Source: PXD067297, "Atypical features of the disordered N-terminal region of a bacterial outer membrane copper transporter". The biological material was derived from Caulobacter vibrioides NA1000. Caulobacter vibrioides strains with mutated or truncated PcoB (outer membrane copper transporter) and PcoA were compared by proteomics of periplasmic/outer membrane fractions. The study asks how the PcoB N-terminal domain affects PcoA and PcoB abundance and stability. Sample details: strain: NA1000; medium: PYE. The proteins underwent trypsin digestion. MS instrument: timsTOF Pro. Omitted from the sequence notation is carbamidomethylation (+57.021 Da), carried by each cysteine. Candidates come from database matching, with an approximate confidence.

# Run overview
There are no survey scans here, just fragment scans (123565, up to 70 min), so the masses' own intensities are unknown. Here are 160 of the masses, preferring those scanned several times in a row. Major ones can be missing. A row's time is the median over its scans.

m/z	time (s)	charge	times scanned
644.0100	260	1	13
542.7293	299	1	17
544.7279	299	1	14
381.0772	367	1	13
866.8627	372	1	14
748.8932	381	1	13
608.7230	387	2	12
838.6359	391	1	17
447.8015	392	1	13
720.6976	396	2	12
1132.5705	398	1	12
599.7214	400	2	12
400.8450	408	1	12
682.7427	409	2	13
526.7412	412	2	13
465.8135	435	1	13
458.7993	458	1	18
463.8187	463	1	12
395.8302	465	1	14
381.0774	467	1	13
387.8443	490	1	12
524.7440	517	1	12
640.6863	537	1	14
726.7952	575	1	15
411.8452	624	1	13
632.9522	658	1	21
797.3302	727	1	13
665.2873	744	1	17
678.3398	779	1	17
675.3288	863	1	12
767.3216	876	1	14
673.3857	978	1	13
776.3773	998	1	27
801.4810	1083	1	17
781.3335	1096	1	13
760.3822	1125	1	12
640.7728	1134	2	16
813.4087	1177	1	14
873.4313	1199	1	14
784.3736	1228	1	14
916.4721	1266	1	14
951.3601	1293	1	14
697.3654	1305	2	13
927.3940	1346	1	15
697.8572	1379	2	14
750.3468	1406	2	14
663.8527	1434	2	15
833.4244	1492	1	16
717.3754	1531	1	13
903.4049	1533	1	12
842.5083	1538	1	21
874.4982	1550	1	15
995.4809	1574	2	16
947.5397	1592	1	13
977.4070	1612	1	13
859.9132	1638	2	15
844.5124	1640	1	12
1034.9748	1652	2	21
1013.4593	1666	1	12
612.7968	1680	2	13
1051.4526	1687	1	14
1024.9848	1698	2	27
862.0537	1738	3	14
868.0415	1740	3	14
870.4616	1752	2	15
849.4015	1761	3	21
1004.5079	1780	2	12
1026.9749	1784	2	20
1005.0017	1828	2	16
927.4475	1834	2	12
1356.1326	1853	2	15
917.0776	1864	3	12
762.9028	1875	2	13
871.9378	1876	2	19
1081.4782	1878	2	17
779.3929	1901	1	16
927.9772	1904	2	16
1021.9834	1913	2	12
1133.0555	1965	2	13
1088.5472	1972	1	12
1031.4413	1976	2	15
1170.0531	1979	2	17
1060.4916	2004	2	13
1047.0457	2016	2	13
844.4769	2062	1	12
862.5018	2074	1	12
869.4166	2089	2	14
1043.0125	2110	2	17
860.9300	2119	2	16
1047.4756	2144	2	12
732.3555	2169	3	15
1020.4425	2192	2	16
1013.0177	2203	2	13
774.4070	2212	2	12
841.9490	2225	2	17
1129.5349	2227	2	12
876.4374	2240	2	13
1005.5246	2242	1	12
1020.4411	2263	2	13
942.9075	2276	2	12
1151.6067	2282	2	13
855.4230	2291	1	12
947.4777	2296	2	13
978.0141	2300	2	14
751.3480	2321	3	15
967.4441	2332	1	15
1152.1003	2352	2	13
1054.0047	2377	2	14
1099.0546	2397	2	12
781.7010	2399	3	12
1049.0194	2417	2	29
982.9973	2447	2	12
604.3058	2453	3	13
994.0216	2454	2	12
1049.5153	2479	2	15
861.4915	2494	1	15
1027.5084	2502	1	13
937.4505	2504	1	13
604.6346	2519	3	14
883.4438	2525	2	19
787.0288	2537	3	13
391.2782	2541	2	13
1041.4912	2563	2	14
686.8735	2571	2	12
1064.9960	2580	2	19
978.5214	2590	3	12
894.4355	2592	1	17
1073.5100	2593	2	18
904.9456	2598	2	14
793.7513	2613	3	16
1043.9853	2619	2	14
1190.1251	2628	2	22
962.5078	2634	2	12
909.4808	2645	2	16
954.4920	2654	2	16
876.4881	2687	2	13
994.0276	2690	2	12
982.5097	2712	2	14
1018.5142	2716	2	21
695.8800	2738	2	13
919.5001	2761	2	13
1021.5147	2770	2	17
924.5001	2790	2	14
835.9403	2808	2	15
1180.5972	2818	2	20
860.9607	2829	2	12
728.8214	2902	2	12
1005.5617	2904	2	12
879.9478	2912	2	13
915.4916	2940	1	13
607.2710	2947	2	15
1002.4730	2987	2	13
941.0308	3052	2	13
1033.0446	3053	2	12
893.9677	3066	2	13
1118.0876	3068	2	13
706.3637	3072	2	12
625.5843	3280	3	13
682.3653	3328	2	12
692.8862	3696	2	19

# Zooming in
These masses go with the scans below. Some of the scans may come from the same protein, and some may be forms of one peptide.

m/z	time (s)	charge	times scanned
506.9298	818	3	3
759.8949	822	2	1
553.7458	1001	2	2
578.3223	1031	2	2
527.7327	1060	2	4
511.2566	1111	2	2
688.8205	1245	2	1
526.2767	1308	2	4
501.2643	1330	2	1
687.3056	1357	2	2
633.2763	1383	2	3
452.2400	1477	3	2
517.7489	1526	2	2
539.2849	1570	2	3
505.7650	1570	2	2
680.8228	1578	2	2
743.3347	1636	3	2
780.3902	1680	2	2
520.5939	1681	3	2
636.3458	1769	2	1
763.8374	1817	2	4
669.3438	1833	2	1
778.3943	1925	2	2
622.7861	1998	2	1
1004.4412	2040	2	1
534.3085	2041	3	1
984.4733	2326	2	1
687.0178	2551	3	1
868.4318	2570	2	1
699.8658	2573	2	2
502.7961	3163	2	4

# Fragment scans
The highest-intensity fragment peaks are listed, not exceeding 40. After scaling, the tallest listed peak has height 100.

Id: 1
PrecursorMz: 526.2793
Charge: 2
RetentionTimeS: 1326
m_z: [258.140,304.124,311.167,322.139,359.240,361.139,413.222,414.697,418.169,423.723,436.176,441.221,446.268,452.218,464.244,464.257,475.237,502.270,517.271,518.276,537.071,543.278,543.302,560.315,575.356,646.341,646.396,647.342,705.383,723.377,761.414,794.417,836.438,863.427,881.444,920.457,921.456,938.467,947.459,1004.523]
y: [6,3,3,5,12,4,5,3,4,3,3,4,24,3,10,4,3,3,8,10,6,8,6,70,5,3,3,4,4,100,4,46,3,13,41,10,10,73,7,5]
Match: LGSAYNSALR (0.99)
Source protein: Phosphatidylglycerophosphate synthase (CCNA_01217, A0A0H3C8X4)
Interpreted peaks: 359.24: y3, 446.27: y4, 560.32: y5, 723.38: y6, 794.42: y7, 881.44: y8, 441.22: y8²⁺, 938.47: y9, 258.14: b3, 863.43: y8-H2O, 920.46: y9-H2O, 311.17: b4-H2O, 517.27: precursor-H2O²⁺, 322.14: SAY internal, 921.46: y9-H2O+i

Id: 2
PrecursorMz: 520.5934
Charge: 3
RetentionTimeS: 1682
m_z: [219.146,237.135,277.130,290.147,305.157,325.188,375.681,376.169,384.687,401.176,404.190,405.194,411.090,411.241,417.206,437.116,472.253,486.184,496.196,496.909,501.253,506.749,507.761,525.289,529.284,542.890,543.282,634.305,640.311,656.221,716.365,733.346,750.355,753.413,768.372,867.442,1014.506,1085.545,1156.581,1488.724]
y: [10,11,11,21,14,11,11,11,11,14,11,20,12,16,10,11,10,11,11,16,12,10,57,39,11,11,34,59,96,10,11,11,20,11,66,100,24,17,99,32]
Match: AGFQAAFVQDNHVR (0.99)
Source protein: dTDP-4-dehydrorhamnose 3,5-epimerase (CCNA_03748, A0A0H3CD10)
Interpreted peaks: 411.24: y3, 525.29: y4, 640.31: y5, 768.37: y6, 384.69: y6²⁺, 867.44: y7, 1014.51: y8, 507.76: y8²⁺, 1085.55: y9, 543.28: y9²⁺, 1156.58: y10, 716.37: y12²⁺, 1488.72: y13, 404.19: b4, 750.36: y6-H2O, 375.68: y6-H2O²⁺, 634.31: y11-NH3²⁺, 237.14: HV internal, 290.15: AAF internal

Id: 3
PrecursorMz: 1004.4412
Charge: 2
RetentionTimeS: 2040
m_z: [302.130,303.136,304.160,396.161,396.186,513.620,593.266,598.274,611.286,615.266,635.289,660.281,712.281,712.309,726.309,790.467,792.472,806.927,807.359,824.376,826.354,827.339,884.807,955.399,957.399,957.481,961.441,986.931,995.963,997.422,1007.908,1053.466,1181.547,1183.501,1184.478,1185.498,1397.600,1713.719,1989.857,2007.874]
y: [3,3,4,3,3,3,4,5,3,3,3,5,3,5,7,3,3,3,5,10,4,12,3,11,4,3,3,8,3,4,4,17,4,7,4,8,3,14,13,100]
Match: FFTQSDVEVQDNYMER (0.99)
Source protein: Ribonucleoside-diphosphate reductase subunit beta (CCNA_00261, A0A0H3C4U9)
Interpreted peaks: 304.16: y2, 598.27: y4, 712.31: y5, 827.34: y6, 955.40: y7, 1183.50: y9, 1397.60: y11, 1713.72: y14, 396.19: b3, 611.29: b5, 726.31: b6, 1181.55: b10, 593.27: b5-H2O, 807.36: b7-H2O, 2007.87: precursor

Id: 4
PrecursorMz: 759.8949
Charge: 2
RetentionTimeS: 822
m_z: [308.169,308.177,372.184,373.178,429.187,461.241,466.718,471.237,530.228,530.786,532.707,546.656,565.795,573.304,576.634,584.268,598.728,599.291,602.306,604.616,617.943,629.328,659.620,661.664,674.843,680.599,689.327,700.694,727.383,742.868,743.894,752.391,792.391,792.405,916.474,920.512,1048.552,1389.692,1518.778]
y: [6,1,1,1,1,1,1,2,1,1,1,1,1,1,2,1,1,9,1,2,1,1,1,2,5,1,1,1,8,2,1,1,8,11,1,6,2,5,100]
Match: GLHYQKPPHAQDK (0.99)
Source protein: dTDP-4-dehydrorhamnose 3,5-epimerase (CCNA_03748, A0A0H3CD10)
Interpreted peaks: 461.24: y4, 792.41: y7, 920.51: y8, 1048.55: y9, 674.84: y11²⁺, 308.17: b3, 471.24: b4, 599.29: b5, 727.38: b6, 629.33: b11²⁺, 372.18: y3-H2O, 373.18: y3-NH3, 1518.78: precursor, 429.19: HYQ internal

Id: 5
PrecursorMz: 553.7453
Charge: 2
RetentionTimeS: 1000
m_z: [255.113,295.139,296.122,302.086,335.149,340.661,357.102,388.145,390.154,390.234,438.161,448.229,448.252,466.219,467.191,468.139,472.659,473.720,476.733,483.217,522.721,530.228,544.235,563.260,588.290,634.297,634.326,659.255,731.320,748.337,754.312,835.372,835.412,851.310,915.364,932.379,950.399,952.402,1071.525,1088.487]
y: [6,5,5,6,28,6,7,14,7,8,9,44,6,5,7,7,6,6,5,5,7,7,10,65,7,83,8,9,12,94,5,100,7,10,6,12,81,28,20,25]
Match: GVDSNADICR (0.99)
Source protein: Ribonucleoside-diphosphate reductase subunit beta (CCNA_00261, A0A0H3C4U9)
Interpreted peaks: 335.15: y2, 448.23: y3, 563.26: y4, 634.30: y5, 748.34: y6, 835.37: y7, 950.40: y8, 544.24: b6, 932.38: b9, 731.32: y6-NH3, 467.19: y8-NH3²⁺, 388.15: DSNA internal

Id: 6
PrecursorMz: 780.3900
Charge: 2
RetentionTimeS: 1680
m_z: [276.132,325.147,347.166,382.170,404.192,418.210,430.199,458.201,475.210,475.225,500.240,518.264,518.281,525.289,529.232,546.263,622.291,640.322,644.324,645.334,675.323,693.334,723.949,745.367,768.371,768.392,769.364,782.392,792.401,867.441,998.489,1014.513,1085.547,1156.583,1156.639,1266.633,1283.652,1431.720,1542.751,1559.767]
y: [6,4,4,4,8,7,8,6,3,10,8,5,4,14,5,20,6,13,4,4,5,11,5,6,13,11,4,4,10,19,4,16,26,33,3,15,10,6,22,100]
Same neutral mass as scan 2, in a different charge state and at about the same time. Recurring here: that scan's b4, y4, y5, y6, y7, y8, y9 and y10.
Match: AGFQAAFVQDNHVR (0.99)
Source protein: dTDP-4-dehydrorhamnose 3,5-epimerase (CCNA_03748, A0A0H3CD10)
Interpreted peaks: 525.29: y4, 640.32: y5, 768.37: y6, 867.44: y7, 1014.51: y8, 1085.55: y9, 1156.58: y10, 1431.72: y12, 276.13: b3, 404.19: b4, 475.23: b5, 546.26: b6, 693.33: b7, 792.40: b8, 1266.63: y11-H2O, 458.20: b5-NH3, 529.23: b6-NH3, 675.32: b7-H2O, 1559.77: precursor, 418.21: FQAA internal

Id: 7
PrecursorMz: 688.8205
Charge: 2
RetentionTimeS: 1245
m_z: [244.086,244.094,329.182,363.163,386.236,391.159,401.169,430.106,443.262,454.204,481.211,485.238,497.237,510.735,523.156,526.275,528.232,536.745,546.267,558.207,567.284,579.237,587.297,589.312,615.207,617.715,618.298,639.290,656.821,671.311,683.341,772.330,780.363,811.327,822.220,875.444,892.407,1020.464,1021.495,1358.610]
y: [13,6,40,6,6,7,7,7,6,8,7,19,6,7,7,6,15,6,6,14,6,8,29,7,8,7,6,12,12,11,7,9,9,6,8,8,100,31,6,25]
Match: AGDIQGM(ox)TPDDIK (0.75)
Source protein: Ribonucleoside-diphosphate reductase subunit beta (CCNA_00261, A0A0H3C4U9), if the peptide is right
Interpreted peaks: 587.30: y5, 892.41: y8, 1020.46: y9, 510.74: y9²⁺, 567.28: y10²⁺, 244.09: b3, 485.24: b5, 671.31: y6-NH3, 772.33: b8-H2O, 656.82: precursor-CH4SO²⁺

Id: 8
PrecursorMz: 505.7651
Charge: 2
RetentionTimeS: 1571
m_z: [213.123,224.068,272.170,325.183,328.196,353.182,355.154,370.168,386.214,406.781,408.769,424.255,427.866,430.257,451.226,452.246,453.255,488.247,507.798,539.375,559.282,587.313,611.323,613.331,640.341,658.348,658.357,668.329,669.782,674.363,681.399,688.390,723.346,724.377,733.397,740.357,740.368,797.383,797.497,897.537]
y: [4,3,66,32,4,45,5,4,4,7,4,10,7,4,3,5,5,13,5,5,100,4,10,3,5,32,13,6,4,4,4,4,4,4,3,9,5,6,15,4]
Match: (pyro)-QGALVATDPR (0.90)
Source protein: Zinc dependent phospholipase C/S1-P1 nuclease-family protein (CCNA_01183, A0A0H3C6P5)
Interpreted peaks: 272.17: y2, 488.25: y4, 559.28: y5, 658.35: y6, 353.18: b4, 452.25: b5, 370.17: y3-NH3, 640.34: y6-H2O, 325.18: a4, 424.26: a5

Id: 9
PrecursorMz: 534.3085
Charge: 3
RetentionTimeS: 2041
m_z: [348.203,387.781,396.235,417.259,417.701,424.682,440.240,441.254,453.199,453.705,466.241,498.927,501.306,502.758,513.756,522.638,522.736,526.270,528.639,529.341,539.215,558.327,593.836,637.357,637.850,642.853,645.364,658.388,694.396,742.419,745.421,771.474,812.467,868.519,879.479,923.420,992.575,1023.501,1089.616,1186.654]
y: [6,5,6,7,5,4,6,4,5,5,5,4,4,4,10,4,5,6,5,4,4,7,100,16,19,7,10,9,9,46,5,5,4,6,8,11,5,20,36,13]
Match: LTLSPPLHPSQAALR (0.99)
Source protein: Cyclic di-GMP effector protein PopA (popA, A0A0H3C8I4)
Interpreted peaks: 558.33: y5, 645.36: y6, 742.42: y7, 879.48: y8, 440.24: y8²⁺, 992.58: y9, 1089.62: y10, 1186.65: y11, 593.84: y11²⁺, 637.36: y12²⁺, 528.64: precursor-NH3³⁺, 348.20: PLH internal

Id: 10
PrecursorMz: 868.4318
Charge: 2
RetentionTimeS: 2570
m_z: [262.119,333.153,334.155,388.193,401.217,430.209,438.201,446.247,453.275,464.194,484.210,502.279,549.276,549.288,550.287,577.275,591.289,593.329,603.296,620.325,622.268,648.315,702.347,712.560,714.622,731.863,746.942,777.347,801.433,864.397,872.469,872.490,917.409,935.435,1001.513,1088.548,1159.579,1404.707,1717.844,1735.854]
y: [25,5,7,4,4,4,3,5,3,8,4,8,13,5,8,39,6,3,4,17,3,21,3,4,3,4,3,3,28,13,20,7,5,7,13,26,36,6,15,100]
Match: FGGAMLASEAPIELSDK (0.50); or FGGAMLASEAPIEISDK (0.50)
These differ only by I and L, which have the same mass.
Source protein: Flagellar motor switch protein FliN (fliN, Q03593)
Interpreted peaks for the leading candidate: 591.29: y5, 801.43: y7, 872.47: y8, 1001.51: y9, 1088.55: y10, 1159.58: y11, 702.35: y13²⁺, 262.12: b3, 333.15: b4, 464.19: b5, 577.28: b6, 648.32: b7, 864.40: b9, 935.44: b10, 917.41: b10-H2O, 549.29: a6, 620.33: a7, 1735.85: precursor

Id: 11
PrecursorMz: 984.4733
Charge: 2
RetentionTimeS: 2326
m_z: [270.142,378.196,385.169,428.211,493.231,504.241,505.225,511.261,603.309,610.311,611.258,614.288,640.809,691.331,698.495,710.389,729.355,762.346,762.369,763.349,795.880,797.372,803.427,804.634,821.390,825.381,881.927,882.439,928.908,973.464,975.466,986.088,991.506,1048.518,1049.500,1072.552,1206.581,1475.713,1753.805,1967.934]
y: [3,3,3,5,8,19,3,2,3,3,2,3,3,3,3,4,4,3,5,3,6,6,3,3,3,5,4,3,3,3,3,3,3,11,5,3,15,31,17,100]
Match: TIYDPTAGTGGMLSVAEER (0.99)
Source protein: site-specific DNA-methyltransferase (adenine-specific) (CCNA_00656, A0A0H3C6A9)
Interpreted peaks: 504.24: y4, 603.31: y5, 803.43: y7, 1048.52: y10, 1206.58: y12, 1475.71: y15, 795.88: y16²⁺, 1753.81: y17, 493.23: b4, 691.33: b6, 762.37: b7, 729.36: y15-H2O²⁺, 975.47: precursor-H2O²⁺, 1967.93: precursor

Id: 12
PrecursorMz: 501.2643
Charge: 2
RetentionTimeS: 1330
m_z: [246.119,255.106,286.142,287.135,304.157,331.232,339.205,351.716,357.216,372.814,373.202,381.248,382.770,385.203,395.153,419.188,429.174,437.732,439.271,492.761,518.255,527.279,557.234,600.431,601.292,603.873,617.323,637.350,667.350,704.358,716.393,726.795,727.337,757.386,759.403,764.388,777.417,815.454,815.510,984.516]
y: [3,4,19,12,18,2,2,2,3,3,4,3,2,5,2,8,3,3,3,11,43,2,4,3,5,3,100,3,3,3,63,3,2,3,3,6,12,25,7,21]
Match: GEVVVVDER (0.99)
Source protein: Flagellar motor switch protein FliN (fliN, Q03593)
Interpreted peaks: 304.16: y2, 419.19: y3, 518.26: y4, 617.32: y5, 716.39: y6, 815.45: y7, 286.14: b3, 385.20: b4, 287.14: y2-NH3, 492.76: precursor-NH3²⁺

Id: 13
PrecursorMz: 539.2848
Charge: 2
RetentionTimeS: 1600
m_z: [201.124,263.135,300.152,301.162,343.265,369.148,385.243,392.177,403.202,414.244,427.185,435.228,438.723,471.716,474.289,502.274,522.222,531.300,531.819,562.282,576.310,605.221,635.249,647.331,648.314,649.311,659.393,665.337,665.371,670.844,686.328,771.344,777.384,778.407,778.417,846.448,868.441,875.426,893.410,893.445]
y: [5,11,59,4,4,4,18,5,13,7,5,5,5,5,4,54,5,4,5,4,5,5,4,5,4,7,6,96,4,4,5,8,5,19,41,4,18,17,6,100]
Match: AIDIYVNNR (0.99)
Source protein: Flagellar motor switch protein FliN (fliN, Q03593)
Interpreted peaks: 403.20: y3, 502.27: y4, 665.34: y5, 778.42: y6, 893.45: y7, 300.15: b3, 576.31: b5, 648.31: y5-NH3, 875.43: y7-H2O, 392.18: DIY internal

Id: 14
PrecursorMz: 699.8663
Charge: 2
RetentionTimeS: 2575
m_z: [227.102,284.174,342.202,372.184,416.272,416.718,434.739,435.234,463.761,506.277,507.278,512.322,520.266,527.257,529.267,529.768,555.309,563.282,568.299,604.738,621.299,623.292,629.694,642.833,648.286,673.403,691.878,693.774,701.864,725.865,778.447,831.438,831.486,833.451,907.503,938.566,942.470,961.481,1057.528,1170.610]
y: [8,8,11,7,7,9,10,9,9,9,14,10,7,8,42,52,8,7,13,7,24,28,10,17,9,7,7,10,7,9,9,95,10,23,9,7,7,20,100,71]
Match: LDLPEPLDAPYR (0.99)
Source protein: Cyclic di-GMP effector protein PopA (popA, A0A0H3C8I4)
Interpreted peaks: 435.23: y3, 506.28: y4, 621.30: y5, 831.44: y7, 1057.53: y9, 529.27: y9²⁺, 1170.61: y10, 342.20: b3, 568.30: b5, 778.45: b7, 942.47: y8-H2O, 520.27: y9-H2O²⁺, 227.10: PE internal, 529.77: y9²⁺+i

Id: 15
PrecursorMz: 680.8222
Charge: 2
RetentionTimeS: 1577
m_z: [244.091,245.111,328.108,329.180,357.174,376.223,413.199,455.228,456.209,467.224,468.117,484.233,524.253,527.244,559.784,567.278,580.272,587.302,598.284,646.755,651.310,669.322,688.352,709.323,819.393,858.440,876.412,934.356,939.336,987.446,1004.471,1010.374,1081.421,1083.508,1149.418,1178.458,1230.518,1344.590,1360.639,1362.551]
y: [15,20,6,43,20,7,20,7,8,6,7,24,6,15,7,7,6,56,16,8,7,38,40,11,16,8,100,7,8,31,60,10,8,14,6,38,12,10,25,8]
Match: AGDIQGMTPDDIK (0.99)
Source protein: Ribonucleoside-diphosphate reductase subunit beta (CCNA_00261, A0A0H3C4U9)
Interpreted peaks: 587.30: y5, 688.35: y6, 819.39: y7, 876.41: y8, 1004.47: y9, 244.09: b3, 357.17: b4, 987.45: y9-NH3, 467.22: b5-H2O, 524.25: b6-H2O, 329.18: a4, 1360.64: precursor

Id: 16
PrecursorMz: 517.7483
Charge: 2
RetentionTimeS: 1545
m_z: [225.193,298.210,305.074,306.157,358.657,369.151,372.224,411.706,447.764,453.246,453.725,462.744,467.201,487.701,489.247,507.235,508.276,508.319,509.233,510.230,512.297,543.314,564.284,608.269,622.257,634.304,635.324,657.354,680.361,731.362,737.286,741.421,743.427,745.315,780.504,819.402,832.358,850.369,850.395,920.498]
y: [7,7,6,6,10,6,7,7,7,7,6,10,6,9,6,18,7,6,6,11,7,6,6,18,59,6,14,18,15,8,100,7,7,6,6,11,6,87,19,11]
Match: no reliable match

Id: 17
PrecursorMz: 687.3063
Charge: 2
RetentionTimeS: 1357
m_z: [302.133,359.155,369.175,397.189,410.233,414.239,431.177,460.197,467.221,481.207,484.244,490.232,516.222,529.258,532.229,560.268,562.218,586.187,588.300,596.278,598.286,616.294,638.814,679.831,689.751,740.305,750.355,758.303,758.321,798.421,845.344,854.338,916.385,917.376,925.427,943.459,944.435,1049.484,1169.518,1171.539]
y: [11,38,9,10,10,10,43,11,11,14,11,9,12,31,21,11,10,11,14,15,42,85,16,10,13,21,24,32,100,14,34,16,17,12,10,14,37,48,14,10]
Match: GVSDVASPETPEGE (0.99)
Source protein: Cyclic di-GMP effector protein PopA (popA, A0A0H3C8I4)
Interpreted peaks: 431.18: y4, 532.23: y5, 758.32: y7, 845.34: y8, 916.39: y9, 359.16: b4, 529.26: b6, 616.29: b7, 1169.52: b12, 740.31: y7-H2O, 598.29: b7-H2O, 925.43: b10-H2O, 588.30: a7, 302.13: VSD internal

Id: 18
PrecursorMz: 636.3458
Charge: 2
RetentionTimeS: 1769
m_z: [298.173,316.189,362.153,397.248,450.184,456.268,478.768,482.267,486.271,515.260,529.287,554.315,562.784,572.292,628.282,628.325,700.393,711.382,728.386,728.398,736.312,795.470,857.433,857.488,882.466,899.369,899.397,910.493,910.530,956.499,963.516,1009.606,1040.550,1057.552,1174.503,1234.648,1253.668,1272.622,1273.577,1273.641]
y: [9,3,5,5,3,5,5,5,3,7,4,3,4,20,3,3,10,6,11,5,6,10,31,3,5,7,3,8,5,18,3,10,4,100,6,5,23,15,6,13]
Match: TITVERPLVDE (0.99)
Source protein: site-specific DNA-methyltransferase (adenine-specific) (CCNA_00656, A0A0H3C6A9)
Interpreted peaks: 362.15: y3, 572.29: y5, 728.40: y6, 857.43: y7, 956.50: y8, 1057.55: y9, 529.29: y9²⁺, 316.19: b3, 700.39: b6, 910.53: b8, 1009.61: b9, 298.17: b3-H2O, 397.25: b4-H2O, 554.32: b10-NH3²⁺, 482.27: VERP internal

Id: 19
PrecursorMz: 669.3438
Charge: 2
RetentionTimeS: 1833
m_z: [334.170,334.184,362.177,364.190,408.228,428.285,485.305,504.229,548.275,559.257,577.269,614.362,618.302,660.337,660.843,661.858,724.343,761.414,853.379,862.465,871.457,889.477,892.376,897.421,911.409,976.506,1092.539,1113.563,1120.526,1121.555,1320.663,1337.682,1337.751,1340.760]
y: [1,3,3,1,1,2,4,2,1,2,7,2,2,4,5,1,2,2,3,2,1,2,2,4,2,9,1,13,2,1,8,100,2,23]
Match: (pyro)-QIHSQFEGPLAK (0.99)
Source protein: Zinc dependent phospholipase C/S1-P1 nuclease-family protein (CCNA_01183, A0A0H3C6P5)
Interpreted peaks: 428.29: y4, 485.31: y5, 761.41: y7, 889.48: y8, 976.51: y9, 1113.56: y10, 362.18: b3, 577.27: b5, 724.34: b6, 853.38: b7, 504.23: b9²⁺, 1120.53: b10, 871.46: y8-H2O, 548.28: y10-H2O²⁺, 559.26: b5-H2O, 334.18: a3, 1092.54: a10, 660.34: precursor-H2O²⁺, 1337.68: precursor, 660.84: precursor-H2O²⁺+i

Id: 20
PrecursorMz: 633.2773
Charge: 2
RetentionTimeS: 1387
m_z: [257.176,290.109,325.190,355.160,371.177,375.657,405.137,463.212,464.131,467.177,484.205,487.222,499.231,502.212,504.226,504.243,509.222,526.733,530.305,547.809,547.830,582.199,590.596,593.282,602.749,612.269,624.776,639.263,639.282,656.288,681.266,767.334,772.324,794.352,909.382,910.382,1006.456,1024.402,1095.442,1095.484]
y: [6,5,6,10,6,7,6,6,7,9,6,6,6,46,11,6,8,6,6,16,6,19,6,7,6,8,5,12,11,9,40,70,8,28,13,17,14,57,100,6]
Match: AVADDIVDCCK (0.99)
Source protein: Ribonucleoside-diphosphate reductase subunit beta (CCNA_00261, A0A0H3C4U9)
Interpreted peaks: 467.18: y3, 582.20: y4, 681.27: y5, 794.35: y6, 909.38: y7, 1024.40: y8, 1095.44: y9

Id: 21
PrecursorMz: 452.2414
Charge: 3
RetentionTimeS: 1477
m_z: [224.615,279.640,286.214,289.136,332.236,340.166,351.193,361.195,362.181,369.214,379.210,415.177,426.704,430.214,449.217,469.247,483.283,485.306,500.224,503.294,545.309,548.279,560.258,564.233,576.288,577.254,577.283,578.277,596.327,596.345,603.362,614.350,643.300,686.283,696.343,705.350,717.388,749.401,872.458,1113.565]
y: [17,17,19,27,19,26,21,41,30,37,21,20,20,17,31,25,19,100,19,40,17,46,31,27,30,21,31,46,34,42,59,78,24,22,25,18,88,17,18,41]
Relative to scan 19, the neutral mass is about 17.03 Da heavier. Shared peaks include that scan's y5 and y10. Shifted by that mass: scan 19's b3 to 379.21.
Match: QIHSQFEGPLAK (0.90)
Source protein: Zinc dependent phospholipase C/S1-P1 nuclease-family protein (CCNA_01183, A0A0H3C6P5)
Interpreted peaks: 485.31: y5, 614.35: y6, 1113.57: y10, 379.21: b3, 596.35: y6-H2O, 872.46: y8-NH3, 548.28: y10-H2O²⁺, 361.20: b3-H2O, 362.18: b3-NH3, 449.22: b4-NH3, 224.62: b4-H2O²⁺, 576.29: b5-H2O, 577.28: b5-NH3, 289.14: b5-NH3²⁺, 426.70: b7-H2O²⁺, 500.22: HSQF internal

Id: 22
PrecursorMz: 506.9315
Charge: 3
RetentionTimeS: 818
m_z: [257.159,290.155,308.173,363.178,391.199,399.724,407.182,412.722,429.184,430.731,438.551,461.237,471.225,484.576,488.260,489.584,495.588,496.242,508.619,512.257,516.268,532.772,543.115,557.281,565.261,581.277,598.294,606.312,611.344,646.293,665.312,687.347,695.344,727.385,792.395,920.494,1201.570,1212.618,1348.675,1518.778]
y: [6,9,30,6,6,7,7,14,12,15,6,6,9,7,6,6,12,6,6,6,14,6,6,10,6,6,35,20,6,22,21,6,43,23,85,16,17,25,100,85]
Same neutral mass as scan 4, in a different charge state and at about the same time. Shared peaks include that scan's b3, b6, y4, y7 and y8.
Match: GLHYQKPPHAQDK (0.99)
Source protein: dTDP-4-dehydrorhamnose 3,5-epimerase (CCNA_03748, A0A0H3CD10)
Interpreted peaks: 461.24: y4, 598.29: y5, 695.34: y6, 792.40: y7, 920.49: y8, 606.31: y10²⁺, 1348.68: y11, 308.17: b3, 727.39: b6, 412.72: b7²⁺, 516.27: y9-NH3²⁺, 581.28: b5-H2O, 1518.78: precursor, 257.16: QK internal, 557.28: HYQK internal, 646.29: PPHAQD internal

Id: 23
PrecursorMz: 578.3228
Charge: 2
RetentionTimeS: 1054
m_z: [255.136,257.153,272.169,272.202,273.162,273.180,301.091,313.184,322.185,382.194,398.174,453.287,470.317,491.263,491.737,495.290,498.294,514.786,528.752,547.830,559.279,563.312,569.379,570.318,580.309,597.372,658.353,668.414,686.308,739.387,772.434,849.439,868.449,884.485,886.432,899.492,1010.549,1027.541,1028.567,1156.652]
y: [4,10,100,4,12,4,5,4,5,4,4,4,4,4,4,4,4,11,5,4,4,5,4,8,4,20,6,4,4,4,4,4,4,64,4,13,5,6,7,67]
Relative to scan 8, this peptide measures about 145.12 Da heavier. Shared peaks include scan 8's y2, y5 and y6. Moved by the same mass: scan 8's b4 to 498.29 (b5 here), b5 to 597.37 (b6 here).
Match: KQGALVATDPR (0.99)
Source protein: Zinc dependent phospholipase C/S1-P1 nuclease-family protein (CCNA_01183, A0A0H3C6P5)
Interpreted peaks: 272.17: y2, 559.28: y5, 658.35: y6, 899.49: y9, 1027.54: y10, 498.29: b5, 597.37: b6, 668.41: b7, 884.49: b9, 491.26: b10²⁺

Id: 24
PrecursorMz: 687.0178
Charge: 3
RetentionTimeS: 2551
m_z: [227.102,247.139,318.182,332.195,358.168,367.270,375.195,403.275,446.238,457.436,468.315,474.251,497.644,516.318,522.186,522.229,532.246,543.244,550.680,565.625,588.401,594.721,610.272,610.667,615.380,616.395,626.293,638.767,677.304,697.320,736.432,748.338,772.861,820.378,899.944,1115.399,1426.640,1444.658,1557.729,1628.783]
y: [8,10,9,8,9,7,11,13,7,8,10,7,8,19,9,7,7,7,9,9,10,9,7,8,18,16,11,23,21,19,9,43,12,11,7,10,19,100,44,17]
Match: VFALALPATNQNAACAAAER (0.90)
Source protein: Cyclic di-GMP effector protein PopA (popA, A0A0H3C8I4)
Interpreted peaks: 375.20: y3, 446.24: y4, 677.30: y6, 748.34: y7, 1444.66: y14, 1557.73: y15, 1628.78: y16, 247.14: b2, 318.18: b3, 615.38: b6, 358.17: y3-NH3, 522.23: y10-H2O²⁺, 1426.64: y14-H2O, 332.20: FAL internal, 626.29: PATNQN internal

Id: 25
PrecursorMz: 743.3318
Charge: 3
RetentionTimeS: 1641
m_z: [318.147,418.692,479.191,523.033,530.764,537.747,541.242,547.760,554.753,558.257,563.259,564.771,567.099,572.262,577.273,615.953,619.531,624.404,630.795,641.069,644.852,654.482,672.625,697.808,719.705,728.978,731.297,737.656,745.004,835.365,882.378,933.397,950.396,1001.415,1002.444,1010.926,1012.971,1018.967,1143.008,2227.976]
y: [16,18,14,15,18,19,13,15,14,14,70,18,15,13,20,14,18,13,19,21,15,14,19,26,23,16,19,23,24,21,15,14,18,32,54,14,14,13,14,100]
Against scan 5, the neutral mass is about 1121.50 Da heavier. The peaks in common include scan 5's y4, y7 and y8.
Match: AKHDYMQTFGVDSNADICR (0.60)
Source protein: Ribonucleoside-diphosphate reductase subunit beta (CCNA_00261, A0A0H3C4U9), if the peptide is right
Interpreted peaks: 563.26: y4, 835.37: y7, 950.40: y8, 630.80: b11-H2O²⁺, 882.38: b16-NH3²⁺, 737.66: precursor-NH3³⁺, 2227.98: precursor

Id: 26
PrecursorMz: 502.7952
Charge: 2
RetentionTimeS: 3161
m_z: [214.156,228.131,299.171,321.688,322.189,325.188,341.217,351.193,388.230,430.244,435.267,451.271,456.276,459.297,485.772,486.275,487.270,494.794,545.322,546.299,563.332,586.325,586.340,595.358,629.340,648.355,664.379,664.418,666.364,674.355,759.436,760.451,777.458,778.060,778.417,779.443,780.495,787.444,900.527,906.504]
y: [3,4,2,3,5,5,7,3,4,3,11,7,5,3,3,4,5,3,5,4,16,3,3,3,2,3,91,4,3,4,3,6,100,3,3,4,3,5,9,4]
Match: NLLTQIFR (0.99)
Source protein: Ribonucleoside-diphosphate reductase subunit beta (CCNA_00261, A0A0H3C4U9)
Interpreted peaks: 322.19: y2, 435.27: y3, 563.33: y4, 664.38: y5, 777.46: y6, 228.13: b2, 341.22: b3, 545.32: y4-H2O, 546.30: y4-NH3

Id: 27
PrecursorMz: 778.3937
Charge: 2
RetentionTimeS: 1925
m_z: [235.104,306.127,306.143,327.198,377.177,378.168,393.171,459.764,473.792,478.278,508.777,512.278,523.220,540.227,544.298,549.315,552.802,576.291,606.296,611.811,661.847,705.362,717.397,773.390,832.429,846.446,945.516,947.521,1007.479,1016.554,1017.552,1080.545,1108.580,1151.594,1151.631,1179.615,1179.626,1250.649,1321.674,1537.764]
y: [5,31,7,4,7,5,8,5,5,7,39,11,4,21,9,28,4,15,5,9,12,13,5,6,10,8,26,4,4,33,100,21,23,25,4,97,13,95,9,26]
Match: AVAVHAPADLAYAASE (0.99)
Source protein: Phosphatidylglycerophosphate synthase (CCNA_01217, A0A0H3C8X4)
Interpreted peaks: 306.13: y3, 540.23: y5, 1007.48: y10, 478.28: b5, 549.32: b6, 717.40: b8, 832.43: b9, 945.52: b10, 1016.55: b11, 508.78: b11²⁺, 1179.62: b12, 1250.65: b13, 1321.67: b14, 306.14: AYA internal

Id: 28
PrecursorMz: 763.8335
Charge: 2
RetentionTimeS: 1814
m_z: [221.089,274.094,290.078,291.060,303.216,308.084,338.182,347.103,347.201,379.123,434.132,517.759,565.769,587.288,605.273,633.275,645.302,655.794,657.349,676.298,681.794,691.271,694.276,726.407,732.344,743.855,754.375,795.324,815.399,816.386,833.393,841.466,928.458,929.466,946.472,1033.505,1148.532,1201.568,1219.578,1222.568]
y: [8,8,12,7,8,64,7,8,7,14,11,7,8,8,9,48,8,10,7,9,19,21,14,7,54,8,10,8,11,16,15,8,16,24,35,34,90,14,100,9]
Match: GFAHGYVTLSDACE (0.99)
Source protein: dTDP-4-dehydrorhamnose 3,5-epimerase (CCNA_03748, A0A0H3CD10)
Interpreted peaks: 379.12: y3, 694.28: y6, 795.32: y7, 633.28: b6, 732.34: b7, 833.39: b8, 946.47: b9, 1033.51: b10, 1148.53: b11, 1219.58: b12, 290.08: y2-H2O, 928.46: b9-H2O, 565.77: b11-H2O²⁺, 1201.57: b12-H2O, 347.10: DAC internal, 434.13: SDAC internal

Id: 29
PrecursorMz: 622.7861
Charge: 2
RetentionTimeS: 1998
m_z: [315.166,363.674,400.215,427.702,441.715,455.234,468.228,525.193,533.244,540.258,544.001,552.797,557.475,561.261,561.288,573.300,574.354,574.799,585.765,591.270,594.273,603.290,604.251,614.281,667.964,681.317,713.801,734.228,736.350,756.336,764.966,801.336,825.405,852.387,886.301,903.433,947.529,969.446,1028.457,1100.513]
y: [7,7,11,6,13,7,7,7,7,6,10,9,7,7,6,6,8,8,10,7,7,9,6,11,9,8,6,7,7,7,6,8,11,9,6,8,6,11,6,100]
Match: GSPTFGHWVGAE (0.40)
Source protein: dTDP-4-dehydrorhamnose 3,5-epimerase (CCNA_03748, A0A0H3CD10), if the peptide is right
Interpreted peaks: 561.26: y5, 1100.51: y10, 594.27: y11²⁺, 969.45: b9, 852.39: b8-H2O, 540.26: b11-H2O²⁺, 614.28: precursor-NH3²⁺

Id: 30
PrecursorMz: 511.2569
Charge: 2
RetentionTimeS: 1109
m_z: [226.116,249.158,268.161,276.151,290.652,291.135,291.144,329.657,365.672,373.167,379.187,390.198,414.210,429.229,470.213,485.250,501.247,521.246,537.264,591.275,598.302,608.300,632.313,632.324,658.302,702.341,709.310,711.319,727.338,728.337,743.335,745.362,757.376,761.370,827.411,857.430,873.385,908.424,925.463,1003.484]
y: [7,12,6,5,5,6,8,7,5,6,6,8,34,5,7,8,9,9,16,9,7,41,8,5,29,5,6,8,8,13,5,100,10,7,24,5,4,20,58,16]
Match: LYHAFNKE (0.99)
Source protein: Ribonucleoside-diphosphate reductase subunit beta (CCNA_00261, A0A0H3C4U9)
Interpreted peaks: 276.15: y2, 390.20: y3, 537.26: y4, 608.30: y5, 745.36: y6, 908.42: y7, 414.21: b3, 485.25: b4, 632.32: b5, 373.17: y3-NH3, 591.28: y5-NH3, 727.34: y6-H2O, 728.34: b6-H2O, 857.43: b7-NH3, 249.16: a2, 470.21: HAFN internal

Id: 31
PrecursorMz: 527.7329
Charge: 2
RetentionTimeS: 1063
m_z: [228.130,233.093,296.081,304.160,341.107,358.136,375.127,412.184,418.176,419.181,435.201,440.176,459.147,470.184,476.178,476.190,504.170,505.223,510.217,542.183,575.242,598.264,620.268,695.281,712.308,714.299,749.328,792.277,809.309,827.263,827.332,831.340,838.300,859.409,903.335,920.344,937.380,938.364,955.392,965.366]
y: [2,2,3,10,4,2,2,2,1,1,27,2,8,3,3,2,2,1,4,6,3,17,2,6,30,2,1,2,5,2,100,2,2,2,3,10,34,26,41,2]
Compared with scan 3, this peptide measures about 953.42 Da lighter. Recurring here: scan 3's y2, y4, y5, y6 and y7. Moved by the same mass: that scan's b10 to 228.13 (b2 here).
Match: VQDNYMER (0.99)
Source protein: Ribonucleoside-diphosphate reductase subunit beta (CCNA_00261, A0A0H3C4U9)
Interpreted peaks: 304.16: y2, 435.20: y3, 598.26: y4, 712.31: y5, 827.33: y6, 955.39: y7, 228.13: b2, 620.27: b5, 418.18: y3-NH3, 695.28: y5-NH3, 937.38: y7-H2O, 938.36: y7-NH3, 440.18: b4-NH3, 358.14: QDN internal

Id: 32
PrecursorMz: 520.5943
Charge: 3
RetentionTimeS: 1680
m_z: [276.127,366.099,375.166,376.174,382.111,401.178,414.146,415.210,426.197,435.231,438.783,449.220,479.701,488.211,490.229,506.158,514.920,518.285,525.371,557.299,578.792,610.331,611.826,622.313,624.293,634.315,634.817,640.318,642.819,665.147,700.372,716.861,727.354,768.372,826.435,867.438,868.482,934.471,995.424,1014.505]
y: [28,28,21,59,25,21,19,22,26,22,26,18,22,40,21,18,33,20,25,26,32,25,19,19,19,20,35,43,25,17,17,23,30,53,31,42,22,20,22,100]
The same precursor as scan 2 and at about the same time. Recurring here: scan 2's y5, y6, y7 and y8.
Match: AGFQAAFVQDNHVR (0.90)
Source protein: dTDP-4-dehydrorhamnose 3,5-epimerase (CCNA_03748, A0A0H3CD10)
Interpreted peaks: 640.32: y5, 768.37: y6, 867.44: y7, 1014.51: y8, 578.79: y10²⁺, 642.82: y11²⁺, 376.17: y6-NH3²⁺, 634.32: y11-NH3²⁺, 514.92: precursor-NH3³⁺, 490.23: FVQD internal

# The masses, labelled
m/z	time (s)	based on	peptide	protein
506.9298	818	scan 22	GLHYQKPPHAQDK	dTDP-4-dehydrorhamnose 3,5-epimerase (A0A0H3CD10)
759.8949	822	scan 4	GLHYQKPPHAQDK	dTDP-4-dehydrorhamnose 3,5-epimerase (A0A0H3CD10)
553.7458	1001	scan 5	GVDSNADICR	Ribonucleoside-diphosphate reductase subunit beta (A0A0H3C4U9)
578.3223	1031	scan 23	KQGALVATDPR	Zinc dependent phospholipase C/S1-P1 nuclease-family protein (A0A0H3C6P5)
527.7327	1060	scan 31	VQDNYMER	Ribonucleoside-diphosphate reductase subunit beta (A0A0H3C4U9)
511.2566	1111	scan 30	LYHAFNKE	Ribonucleoside-diphosphate reductase subunit beta (A0A0H3C4U9)
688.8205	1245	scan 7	AGDIQGM(ox)TPDDIK (uncertain)	Ribonucleoside-diphosphate reductase subunit beta (A0A0H3C4U9), if the peptide is right
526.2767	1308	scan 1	LGSAYNSALR	Phosphatidylglycerophosphate synthase (A0A0H3C8X4)
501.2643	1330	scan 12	GEVVVVDER	fliN
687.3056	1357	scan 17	GVSDVASPETPEGE	popA
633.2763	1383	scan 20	AVADDIVDCCK	Ribonucleoside-diphosphate reductase subunit beta (A0A0H3C4U9)
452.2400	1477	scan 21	QIHSQFEGPLAK	Zinc dependent phospholipase C/S1-P1 nuclease-family protein (A0A0H3C6P5)
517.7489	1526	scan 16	unlabelled	-
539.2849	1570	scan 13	AIDIYVNNR	fliN
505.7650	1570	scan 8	(pyro)-QGALVATDPR	Zinc dependent phospholipase C/S1-P1 nuclease-family protein (A0A0H3C6P5)
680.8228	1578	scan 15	AGDIQGMTPDDIK	Ribonucleoside-diphosphate reductase subunit beta (A0A0H3C4U9)
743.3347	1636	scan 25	AKHDYMQTFGVDSNADICR (uncertain)	Ribonucleoside-diphosphate reductase subunit beta (A0A0H3C4U9), if the peptide is right
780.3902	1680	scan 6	AGFQAAFVQDNHVR	dTDP-4-dehydrorhamnose 3,5-epimerase (A0A0H3CD10)
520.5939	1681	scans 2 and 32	AGFQAAFVQDNHVR	dTDP-4-dehydrorhamnose 3,5-epimerase (A0A0H3CD10)
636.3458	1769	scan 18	TITVERPLVDE	site-specific DNA-methyltransferase (adenine-specific) (A0A0H3C6A9)
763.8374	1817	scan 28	GFAHGYVTLSDACE	dTDP-4-dehydrorhamnose 3,5-epimerase (A0A0H3CD10)
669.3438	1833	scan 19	(pyro)-QIHSQFEGPLAK	Zinc dependent phospholipase C/S1-P1 nuclease-family protein (A0A0H3C6P5)
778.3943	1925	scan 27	AVAVHAPADLAYAASE	Phosphatidylglycerophosphate synthase (A0A0H3C8X4)
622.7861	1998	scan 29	GSPTFGHWVGAE (only a guess)	dTDP-4-dehydrorhamnose 3,5-epimerase (A0A0H3CD10), if the peptide is right
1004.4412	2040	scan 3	FFTQSDVEVQDNYMER	Ribonucleoside-diphosphate reductase subunit beta (A0A0H3C4U9)
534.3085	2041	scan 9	LTLSPPLHPSQAALR	popA
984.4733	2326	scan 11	TIYDPTAGTGGMLSVAEER	site-specific DNA-methyltransferase (adenine-specific) (A0A0H3C6A9)
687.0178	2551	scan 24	VFALALPATNQNAACAAAER	popA
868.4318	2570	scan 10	FGGAMLASEAPIELSDK (I or L uncertain)	fliN
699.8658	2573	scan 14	LDLPEPLDAPYR	popA
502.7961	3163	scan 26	NLLTQIFR	Ribonucleoside-diphosphate reductase subunit beta (A0A0H3C4U9)

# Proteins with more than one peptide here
- Scans 1 and 27: 2 peptides of Phosphatidylglycerophosphate synthase (CCNA_01217, A0A0H3C8X4). These scans cover residues 83-98 and 121-130 of its 375 residues.
- Scans 2, 4, 6, 22, 28 and 32: 3 peptides of dTDP-4-dehydrorhamnose 3,5-epimerase (CCNA_03748, A0A0H3CD10). These scans cover residues 38-51, 60-72 and 116-129 of its 185 residues. Scan 29 may belong here too.
- Scans 3, 5, 15, 20, 26, 30 and 31: 7 peptides of Ribonucleoside-diphosphate reductase subunit beta (CCNA_00261, A0A0H3C4U9). These scans cover residues 63-86, 148-157, 211-218, 225-235 and 251-263 of its 347 residues. Scans 7 and 25 may belong here too.
- Scans 8, 19, 21 and 23: 3 peptides of Zinc dependent phospholipase C/S1-P1 nuclease-family protein (CCNA_01183, A0A0H3C6P5). These scans cover residues 218-229 and 274-284 of its 342 residues.
- Scans 9, 14, 17 and 24: 4 peptides of Cyclic di-GMP effector protein PopA (popA, A0A0H3C8I4). These scans cover residues 98-112, 140-151, 245-258 and 369-388 of its 441 residues.
- Scans 10, 12 and 13: 3 peptides of Flagellar motor switch protein FliN (fliN, Q03593). These scans cover residues 11-27, 74-82 and 87-95 of its 110 residues.
- Scans 11 and 18: 2 peptides of site-specific DNA-methyltransferase (adenine-specific) (CCNA_00656, A0A0H3C6A9). These scans cover residues 205-223 and 501-511 of its 611 residues.